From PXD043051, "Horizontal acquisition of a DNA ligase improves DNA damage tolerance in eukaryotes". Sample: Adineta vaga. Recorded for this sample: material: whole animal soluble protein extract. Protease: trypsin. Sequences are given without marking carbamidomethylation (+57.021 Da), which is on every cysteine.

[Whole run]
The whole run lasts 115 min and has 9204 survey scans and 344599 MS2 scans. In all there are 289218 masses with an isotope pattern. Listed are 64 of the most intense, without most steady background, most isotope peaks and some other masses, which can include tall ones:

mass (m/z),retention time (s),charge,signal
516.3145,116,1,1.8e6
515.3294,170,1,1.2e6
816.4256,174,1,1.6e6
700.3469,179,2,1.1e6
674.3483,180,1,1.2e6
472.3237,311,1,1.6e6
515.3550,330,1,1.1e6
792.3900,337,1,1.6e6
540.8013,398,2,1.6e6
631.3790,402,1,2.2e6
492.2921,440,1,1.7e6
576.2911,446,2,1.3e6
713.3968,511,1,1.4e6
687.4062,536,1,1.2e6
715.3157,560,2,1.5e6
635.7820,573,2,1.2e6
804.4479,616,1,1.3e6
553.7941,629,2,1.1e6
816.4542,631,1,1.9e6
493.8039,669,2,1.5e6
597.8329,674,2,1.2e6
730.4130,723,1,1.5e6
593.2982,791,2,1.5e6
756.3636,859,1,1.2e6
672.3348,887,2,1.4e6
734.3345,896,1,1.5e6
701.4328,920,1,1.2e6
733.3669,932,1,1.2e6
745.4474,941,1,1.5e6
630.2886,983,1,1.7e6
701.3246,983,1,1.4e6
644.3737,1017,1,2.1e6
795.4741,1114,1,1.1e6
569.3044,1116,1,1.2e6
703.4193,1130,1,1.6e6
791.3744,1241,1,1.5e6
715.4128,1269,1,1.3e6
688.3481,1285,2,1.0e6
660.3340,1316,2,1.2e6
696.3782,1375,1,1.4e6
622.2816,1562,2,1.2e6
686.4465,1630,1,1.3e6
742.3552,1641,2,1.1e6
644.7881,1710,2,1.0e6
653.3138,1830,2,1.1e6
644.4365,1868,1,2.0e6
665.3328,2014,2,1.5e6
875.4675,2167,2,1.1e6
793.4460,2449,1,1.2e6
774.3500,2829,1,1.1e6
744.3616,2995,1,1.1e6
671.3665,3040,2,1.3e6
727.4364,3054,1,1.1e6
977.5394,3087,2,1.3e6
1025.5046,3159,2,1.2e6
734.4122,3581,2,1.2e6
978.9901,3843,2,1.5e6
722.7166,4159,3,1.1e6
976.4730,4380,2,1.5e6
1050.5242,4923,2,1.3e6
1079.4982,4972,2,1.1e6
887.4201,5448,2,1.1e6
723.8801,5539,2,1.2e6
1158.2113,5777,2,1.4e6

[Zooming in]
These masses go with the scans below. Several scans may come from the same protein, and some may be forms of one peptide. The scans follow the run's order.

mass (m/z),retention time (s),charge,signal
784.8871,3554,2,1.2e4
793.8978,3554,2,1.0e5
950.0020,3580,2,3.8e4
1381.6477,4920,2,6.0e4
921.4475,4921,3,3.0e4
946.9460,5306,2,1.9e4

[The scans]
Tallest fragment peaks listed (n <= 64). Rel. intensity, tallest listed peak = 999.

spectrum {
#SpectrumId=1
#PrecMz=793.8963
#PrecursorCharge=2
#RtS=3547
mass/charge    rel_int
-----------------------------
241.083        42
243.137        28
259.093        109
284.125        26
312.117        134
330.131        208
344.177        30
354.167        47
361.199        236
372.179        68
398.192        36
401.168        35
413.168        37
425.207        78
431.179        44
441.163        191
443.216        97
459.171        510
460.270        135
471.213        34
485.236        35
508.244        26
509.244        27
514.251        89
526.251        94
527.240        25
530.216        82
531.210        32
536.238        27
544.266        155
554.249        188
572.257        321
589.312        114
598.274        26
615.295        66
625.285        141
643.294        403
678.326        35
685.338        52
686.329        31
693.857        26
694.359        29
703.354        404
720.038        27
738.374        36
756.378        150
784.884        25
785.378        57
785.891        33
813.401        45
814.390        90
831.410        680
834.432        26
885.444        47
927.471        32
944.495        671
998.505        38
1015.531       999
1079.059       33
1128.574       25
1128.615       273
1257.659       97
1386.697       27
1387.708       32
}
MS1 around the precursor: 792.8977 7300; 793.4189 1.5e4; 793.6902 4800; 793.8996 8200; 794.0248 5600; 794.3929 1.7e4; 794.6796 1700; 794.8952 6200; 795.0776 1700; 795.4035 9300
Labelled peaks: 361.20 -> y2; 460.27 -> y3; 589.31 -> y4; 703.35 -> y5; 831.41 -> y6; 944.50 -> y7; 1015.53 -> y8; 1128.62 -> y9; 1257.66 -> y10; 1386.70 -> y11; 693.86 -> y11^2+; 330.13 -> b3; 459.17 -> b4; 572.26 -> b5; 643.29 -> b6; 756.38 -> b7; 344.18 -> y2-17; 685.34 -> y5-18; 686.33 -> y5-17; 813.40 -> y6-18; 814.39 -> y6-17; 927.47 -> y7-17; 998.51 -> y8-17; 312.12 -> b3-18; 441.16 -> b4-18; 554.25 -> b5-18; 625.29 -> b6-18; 738.37 -> b7-18; 431.18 -> a4; 544.27 -> a5; 615.30 -> a6; 784.88 -> precursor-18^2+; 785.38 -> precursor-17^2+; 241.08 -> internal EE-18; 259.09 -> internal EE; 354.17 -> internal EEI-18; 372.18 -> internal EEI; 443.22 -> internal AEEI; 485.24 -> internal LQNE; 694.36 -> y11^2+ M+1; 1387.71 -> y11 M+1
Rank 1: EAEEIALQNEVWR 99%
Protein: Histone-lysine N-methyltransferase, H3 lysine-79 specific (EDS130_LOCUS8222, A0A813X2P3, Adineta ricciae)

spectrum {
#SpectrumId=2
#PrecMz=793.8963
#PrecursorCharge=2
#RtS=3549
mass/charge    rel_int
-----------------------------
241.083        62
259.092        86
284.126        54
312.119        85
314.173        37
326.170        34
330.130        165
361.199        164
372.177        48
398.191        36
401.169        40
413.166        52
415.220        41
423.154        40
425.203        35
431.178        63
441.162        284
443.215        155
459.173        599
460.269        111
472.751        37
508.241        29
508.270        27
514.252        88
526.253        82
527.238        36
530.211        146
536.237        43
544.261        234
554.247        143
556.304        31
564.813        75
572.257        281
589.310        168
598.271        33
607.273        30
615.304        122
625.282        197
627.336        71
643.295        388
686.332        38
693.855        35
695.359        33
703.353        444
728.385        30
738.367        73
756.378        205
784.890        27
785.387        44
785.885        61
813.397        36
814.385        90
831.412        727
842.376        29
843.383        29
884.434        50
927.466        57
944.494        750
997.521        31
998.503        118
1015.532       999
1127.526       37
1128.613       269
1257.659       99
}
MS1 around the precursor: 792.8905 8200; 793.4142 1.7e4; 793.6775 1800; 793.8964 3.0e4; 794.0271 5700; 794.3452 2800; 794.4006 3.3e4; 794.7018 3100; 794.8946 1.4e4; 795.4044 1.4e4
Same precursor as scan 1 and at about the same time. Shared peaks include scan 1's y4, y5, y6, y7, y8, y9, y10 and y11^2+.
Labelled peaks: 361.20 -> y2; 460.27 -> y3; 589.31 -> y4; 703.35 -> y5; 831.41 -> y6; 944.49 -> y7; 472.75 -> y7^2+; 1015.53 -> y8; 508.27 -> y8^2+; 1128.61 -> y9; 564.81 -> y9^2+; 1257.66 -> y10; 693.86 -> y11^2+; 330.13 -> b3; 459.17 -> b4; 572.26 -> b5; 643.30 -> b6; 756.38 -> b7; 884.43 -> b8; 1127.53 -> b10; 686.33 -> y5-17; 813.40 -> y6-18; 814.39 -> y6-17; 927.47 -> y7-17; 997.52 -> y8-18; 998.50 -> y8-17; 556.30 -> y9-17^2+; 312.12 -> b3-18; 441.16 -> b4-18; 554.25 -> b5-18; 625.28 -> b6-18; 738.37 -> b7-18; 431.18 -> a4; 544.26 -> a5; 615.30 -> a6; 728.39 -> a7; 784.89 -> precursor-18^2+; 785.39 -> precursor-17^2+; 241.08 -> internal EE-18; 259.09 -> internal EE; 314.17 -> internal EIA; 372.18 -> internal EEI; 443.22 -> internal AEEI; 785.89 -> precursor-17^2+ M+1
Rank 1: EAEEIALQNEVWR 99%
Protein: Histone-lysine N-methyltransferase, H3 lysine-79 specific (EDS130_LOCUS8222, A0A813X2P3, Adineta ricciae)

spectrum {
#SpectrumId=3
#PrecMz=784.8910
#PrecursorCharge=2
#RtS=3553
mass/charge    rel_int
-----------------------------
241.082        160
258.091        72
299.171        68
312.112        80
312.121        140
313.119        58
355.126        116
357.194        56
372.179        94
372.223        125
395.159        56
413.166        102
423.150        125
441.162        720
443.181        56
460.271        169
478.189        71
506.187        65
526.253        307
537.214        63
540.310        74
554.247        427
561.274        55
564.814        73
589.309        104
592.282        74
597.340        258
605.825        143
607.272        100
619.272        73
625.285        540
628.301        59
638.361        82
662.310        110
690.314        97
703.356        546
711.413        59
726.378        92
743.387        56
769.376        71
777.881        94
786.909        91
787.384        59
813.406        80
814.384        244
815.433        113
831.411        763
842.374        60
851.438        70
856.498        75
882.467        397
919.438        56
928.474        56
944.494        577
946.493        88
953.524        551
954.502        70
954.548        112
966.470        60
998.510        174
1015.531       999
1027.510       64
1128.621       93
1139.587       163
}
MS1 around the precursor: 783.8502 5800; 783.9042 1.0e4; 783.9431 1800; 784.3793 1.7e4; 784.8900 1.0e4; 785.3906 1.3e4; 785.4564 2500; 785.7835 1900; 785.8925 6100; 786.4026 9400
Compared with scan 1, this peptide measures about 18.01 Da lighter. Recurring here: scan 1's y3, y4, y5, y6, y7, y8 and y9. Shifted by that mass: scan 1's b3 to 312.12, b4 to 441.16, b5 to 554.25, b6 to 625.29.
Labelled peaks: 460.27 -> y3; 589.31 -> y4; 703.36 -> y5; 831.41 -> y6; 944.49 -> y7; 1015.53 -> y8; 1128.62 -> y9; 564.81 -> y9^2+; 312.12 -> b3; 441.16 -> b4; 554.25 -> b5; 625.29 -> b6; 813.41 -> y6-18; 814.38 -> y6-17; 998.51 -> y8-17; 423.15 -> b4-18; 607.27 -> b6-18; 413.17 -> a4; 526.25 -> a5; 372.18 -> internal EEI
Rank 1: (pyro)-EAEEIALQNEVWR 75%
Protein: Histone-lysine N-methyltransferase, H3 lysine-79 specific (EDS130_LOCUS8222, A0A813X2P3, Adineta ricciae), if the peptide is right

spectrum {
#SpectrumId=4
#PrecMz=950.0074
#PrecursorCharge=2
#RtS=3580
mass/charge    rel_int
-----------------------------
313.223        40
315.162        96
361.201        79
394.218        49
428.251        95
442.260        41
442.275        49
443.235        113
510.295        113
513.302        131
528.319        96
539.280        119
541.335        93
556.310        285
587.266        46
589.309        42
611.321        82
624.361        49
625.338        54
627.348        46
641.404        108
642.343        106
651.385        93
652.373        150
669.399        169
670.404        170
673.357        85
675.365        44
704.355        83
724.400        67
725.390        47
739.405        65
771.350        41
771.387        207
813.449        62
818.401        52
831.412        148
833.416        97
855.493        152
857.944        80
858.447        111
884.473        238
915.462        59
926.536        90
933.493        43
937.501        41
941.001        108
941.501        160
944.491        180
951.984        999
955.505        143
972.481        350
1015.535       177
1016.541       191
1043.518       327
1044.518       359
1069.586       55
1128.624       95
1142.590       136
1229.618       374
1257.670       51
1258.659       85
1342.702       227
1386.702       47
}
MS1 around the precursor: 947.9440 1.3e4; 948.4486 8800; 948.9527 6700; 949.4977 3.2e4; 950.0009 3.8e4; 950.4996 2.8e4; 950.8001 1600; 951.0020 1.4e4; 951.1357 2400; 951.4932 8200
Against scan 1, the neutral mass is about 312.22 Da heavier. Recurring here: that scan's y2, y4, y6, y7, y8, y9, y10 and y11. Moved by the same mass: that scan's b3 to 642.34 (b6 here), b4 to 771.39 (b7 here), b5 to 884.47 (b8 here), b6 to 955.51 (b9 here).
Labelled peaks: 361.20 -> y2; 589.31 -> y4; 831.41 -> y6; 944.49 -> y7; 1015.54 -> y8; 1128.62 -> y9; 1257.67 -> y10; 1386.70 -> y11; 857.94 -> y14^2+; 313.22 -> b3; 442.26 -> b4; 513.30 -> b5; 642.34 -> b6; 771.39 -> b7; 884.47 -> b8; 955.51 -> b9; 443.24 -> y3-17; 937.50 -> b9-18; 941.00 -> precursor-18^2+; 941.50 -> precursor-17^2+; 858.45 -> y14^2+ M+1; 1016.54 -> y8 M+1
Rank 1: ALKEAEEIALQNEVWR 99%
Protein: Histone-lysine N-methyltransferase, H3 lysine-79 specific (EDS130_LOCUS8222, A0A813X2P3, Adineta ricciae)

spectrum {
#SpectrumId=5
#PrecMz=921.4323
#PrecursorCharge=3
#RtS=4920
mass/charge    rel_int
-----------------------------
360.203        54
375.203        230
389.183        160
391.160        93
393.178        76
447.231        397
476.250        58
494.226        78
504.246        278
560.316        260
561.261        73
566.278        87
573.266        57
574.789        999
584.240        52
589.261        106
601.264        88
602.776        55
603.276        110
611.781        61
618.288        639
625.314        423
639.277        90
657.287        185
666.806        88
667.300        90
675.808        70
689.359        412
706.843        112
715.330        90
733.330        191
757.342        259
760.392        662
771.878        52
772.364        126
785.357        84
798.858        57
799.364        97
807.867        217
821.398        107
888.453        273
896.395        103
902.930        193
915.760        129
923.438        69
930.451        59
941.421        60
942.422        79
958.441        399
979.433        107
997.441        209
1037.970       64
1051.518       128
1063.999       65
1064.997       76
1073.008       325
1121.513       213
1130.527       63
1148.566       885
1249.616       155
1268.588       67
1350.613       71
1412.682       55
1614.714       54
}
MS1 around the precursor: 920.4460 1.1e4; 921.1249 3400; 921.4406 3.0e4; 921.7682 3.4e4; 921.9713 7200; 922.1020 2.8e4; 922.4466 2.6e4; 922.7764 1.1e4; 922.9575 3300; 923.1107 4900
Labelled peaks: 360.20 -> y3; 447.23 -> y4; 560.32 -> y5; 689.36 -> y6; 760.39 -> y7; 888.45 -> y8; 1051.52 -> y9; 1148.57 -> y10; 574.79 -> y10^2+; 1249.62 -> y11; 625.31 -> y11^2+; 1412.68 -> y12; 706.84 -> y12^2+; 821.40 -> y14^2+; 902.93 -> y15^2+; 1073.01 -> y18^2+; 375.20 -> b3; 504.25 -> b4; 618.29 -> b5; 772.36 -> b7; 958.44 -> b8; 1121.51 -> b9; 1350.61 -> b11; 1614.71 -> b13; 566.28 -> y10-17^2+; 1064.00 -> y18-18^2+; 601.26 -> b5-17; 941.42 -> b8-17; 476.25 -> a4; 930.45 -> a8; 915.76 -> precursor-17^3+; 389.18 -> internal PYQ; 391.16 -> internal FEN; 393.18 -> internal YTQ; 494.23 -> internal TQYT; 589.26 -> internal PYQAE; 733.33 -> internal PGWYTQ
Rank 1: NLFENPGWYTQYTPYQAELSQGR 99%
Protein: Histone-lysine N-methyltransferase, H3 lysine-79 specific (EDS130_LOCUS8222, A0A813X2P3, Adineta ricciae)

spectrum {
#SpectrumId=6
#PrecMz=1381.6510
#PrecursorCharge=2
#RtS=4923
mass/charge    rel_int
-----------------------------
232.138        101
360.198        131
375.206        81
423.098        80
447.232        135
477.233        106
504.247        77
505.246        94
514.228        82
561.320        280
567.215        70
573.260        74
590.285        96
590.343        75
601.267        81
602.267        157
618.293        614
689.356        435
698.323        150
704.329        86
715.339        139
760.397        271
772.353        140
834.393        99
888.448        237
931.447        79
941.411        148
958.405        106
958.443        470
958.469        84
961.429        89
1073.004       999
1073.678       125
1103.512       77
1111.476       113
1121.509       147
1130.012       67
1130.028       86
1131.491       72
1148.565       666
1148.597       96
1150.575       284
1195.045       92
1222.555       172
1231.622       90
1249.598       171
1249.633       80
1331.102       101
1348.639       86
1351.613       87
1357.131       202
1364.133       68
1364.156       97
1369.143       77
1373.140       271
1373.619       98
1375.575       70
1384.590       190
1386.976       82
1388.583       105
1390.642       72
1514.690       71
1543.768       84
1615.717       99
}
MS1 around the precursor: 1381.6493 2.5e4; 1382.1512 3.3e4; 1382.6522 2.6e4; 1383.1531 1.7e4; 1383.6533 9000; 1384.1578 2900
The same neutral mass as scan 5, in a different charge state and at about the same time. Shared peaks include that scan's y3, y4, y6, y7, y8, y10, y11 and y18^2+.
Labelled peaks: 232.14 -> y2; 360.20 -> y3; 447.23 -> y4; 689.36 -> y6; 760.40 -> y7; 888.45 -> y8; 1148.57 -> y10; 1249.63 -> y11; 1073.00 -> y18^2+; 1130.03 -> y19^2+; 375.21 -> b3; 504.25 -> b4; 618.29 -> b5; 715.34 -> b6; 772.35 -> b7; 958.44 -> b8; 1121.51 -> b9; 1222.56 -> b10; 1231.62 -> y11-18; 601.27 -> b5-17; 698.32 -> b6-17; 941.41 -> b8-17; 1103.51 -> b9-18; 1373.14 -> precursor-17^2+
Rank 1: NLFENPGWYTQYTPYQAELSQGR 99%
Protein: Histone-lysine N-methyltransferase, H3 lysine-79 specific (EDS130_LOCUS8222, A0A813X2P3, Adineta ricciae)

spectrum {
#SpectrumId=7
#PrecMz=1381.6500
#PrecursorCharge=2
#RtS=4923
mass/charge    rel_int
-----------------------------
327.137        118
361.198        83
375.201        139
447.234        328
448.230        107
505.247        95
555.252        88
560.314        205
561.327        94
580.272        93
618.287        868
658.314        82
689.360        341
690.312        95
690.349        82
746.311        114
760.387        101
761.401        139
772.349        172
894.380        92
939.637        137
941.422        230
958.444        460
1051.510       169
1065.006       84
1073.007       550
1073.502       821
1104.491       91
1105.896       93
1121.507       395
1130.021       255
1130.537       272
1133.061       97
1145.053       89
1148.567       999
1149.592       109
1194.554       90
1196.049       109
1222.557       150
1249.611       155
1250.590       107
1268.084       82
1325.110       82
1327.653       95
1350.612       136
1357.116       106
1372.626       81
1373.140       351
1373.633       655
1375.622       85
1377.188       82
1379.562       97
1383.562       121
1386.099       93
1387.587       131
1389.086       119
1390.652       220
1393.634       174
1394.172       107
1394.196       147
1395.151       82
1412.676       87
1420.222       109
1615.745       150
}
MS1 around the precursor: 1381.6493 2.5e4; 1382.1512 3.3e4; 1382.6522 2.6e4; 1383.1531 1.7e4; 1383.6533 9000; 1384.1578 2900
The same precursor as scan 6 and at about the same time. Recurring here: that scan's b10, y4, y6, y7, y10, y11, y18^2+ and y19^2+.
Labelled peaks: 447.23 -> y4; 560.31 -> y5; 689.36 -> y6; 760.39 -> y7; 1051.51 -> y9; 1148.57 -> y10; 1249.61 -> y11; 1412.68 -> y12; 1073.01 -> y18^2+; 1130.02 -> y19^2+; 1194.55 -> y20^2+; 1268.08 -> y21^2+; 375.20 -> b3; 618.29 -> b5; 772.35 -> b7; 958.44 -> b8; 1121.51 -> b9; 1222.56 -> b10; 1350.61 -> b11; 1130.54 -> y10-18; 941.42 -> b8-17; 1104.49 -> b9-17; 1372.63 -> precursor-18^2+; 1373.14 -> precursor-17^2+; 1073.50 -> y18^2+ M+1; 1373.63 -> precursor-17^2+ M+1
Rank 1: NLFENPGWYTQYTPYQAELSQGR 99%
Protein: Histone-lysine N-methyltransferase, H3 lysine-79 specific (EDS130_LOCUS8222, A0A813X2P3, Adineta ricciae)

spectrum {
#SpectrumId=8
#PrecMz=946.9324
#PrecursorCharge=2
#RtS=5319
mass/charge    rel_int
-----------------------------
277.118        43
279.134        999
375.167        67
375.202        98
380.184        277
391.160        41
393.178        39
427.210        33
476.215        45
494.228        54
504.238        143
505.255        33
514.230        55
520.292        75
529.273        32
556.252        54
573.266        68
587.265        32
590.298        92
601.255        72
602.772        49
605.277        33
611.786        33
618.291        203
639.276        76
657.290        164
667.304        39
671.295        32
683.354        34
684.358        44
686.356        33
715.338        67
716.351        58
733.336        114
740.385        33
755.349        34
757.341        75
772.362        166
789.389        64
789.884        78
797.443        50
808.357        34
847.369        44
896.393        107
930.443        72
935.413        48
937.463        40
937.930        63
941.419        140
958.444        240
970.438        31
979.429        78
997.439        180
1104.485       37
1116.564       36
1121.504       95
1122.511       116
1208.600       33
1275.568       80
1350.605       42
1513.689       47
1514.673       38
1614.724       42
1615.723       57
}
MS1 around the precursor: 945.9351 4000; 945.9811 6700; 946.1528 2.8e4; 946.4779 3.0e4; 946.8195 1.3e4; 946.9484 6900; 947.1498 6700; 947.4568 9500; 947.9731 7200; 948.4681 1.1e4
Against scan 5, the neutral mass is about 869.42 Da lighter. Shared peaks include that scan's b3, b4, b5, b7, b8, b9, b11 and b13. Moved by the same mass: that scan's y10 to 279.13 (y2 here), y11 to 380.18 (y3 here).
Labelled peaks: 279.13 -> y2; 380.18 -> y3; 671.30 -> y5; 935.41 -> y7; 1275.57 -> y10; 375.20 -> b3; 504.24 -> b4; 618.29 -> b5; 715.34 -> b6; 772.36 -> b7; 958.44 -> b8; 1121.50 -> b9; 1350.61 -> b11; 1513.69 -> b12; 1614.72 -> b13; 601.26 -> b5-17; 941.42 -> b8-17; 1104.49 -> b9-17; 930.44 -> a8; 937.93 -> precursor-18^2+; 277.12 -> internal FE; 375.17 -> internal YTQ-18; 391.16 -> internal FEN; 393.18 -> internal YTQ; 494.23 -> internal TQYT; 1122.51 -> b9 M+1; 1615.72 -> b13 M+1
Rank 1: NLFENPGWYTQYTPY 99%
Protein: Histone-lysine N-methyltransferase, H3 lysine-79 specific (EDS130_LOCUS8222, A0A813X2P3, Adineta ricciae)

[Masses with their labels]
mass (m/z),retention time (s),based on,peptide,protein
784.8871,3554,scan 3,(pyro)-EAEEIALQNEVWR (uncertain),"Histone-lysine N-methyltransferase, H3 lysine-79 specific (A0A813X2P3), if the peptide is right"
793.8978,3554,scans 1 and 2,EAEEIALQNEVWR,"Histone-lysine N-methyltransferase, H3 lysine-79 specific (A0A813X2P3)"
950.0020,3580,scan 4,ALKEAEEIALQNEVWR,"Histone-lysine N-methyltransferase, H3 lysine-79 specific (A0A813X2P3)"
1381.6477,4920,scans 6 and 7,NLFENPGWYTQYTPYQAELSQGR,"Histone-lysine N-methyltransferase, H3 lysine-79 specific (A0A813X2P3)"
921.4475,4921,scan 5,NLFENPGWYTQYTPYQAELSQGR,"Histone-lysine N-methyltransferase, H3 lysine-79 specific (A0A813X2P3)"
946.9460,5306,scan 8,NLFENPGWYTQYTPY,"Histone-lysine N-methyltransferase, H3 lysine-79 specific (A0A813X2P3)"

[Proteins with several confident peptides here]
- Scans 1, 2, 4, 5, 6, 7 and 8: 4 peptides of Histone-lysine N-methyltransferase, H3 lysine-79 specific (EDS130_LOCUS8222, A0A813X2P3, Adineta ricciae). These scans cover residues 102-117 and 136-158 of its 1887 residues. Scan 3 may belong here too.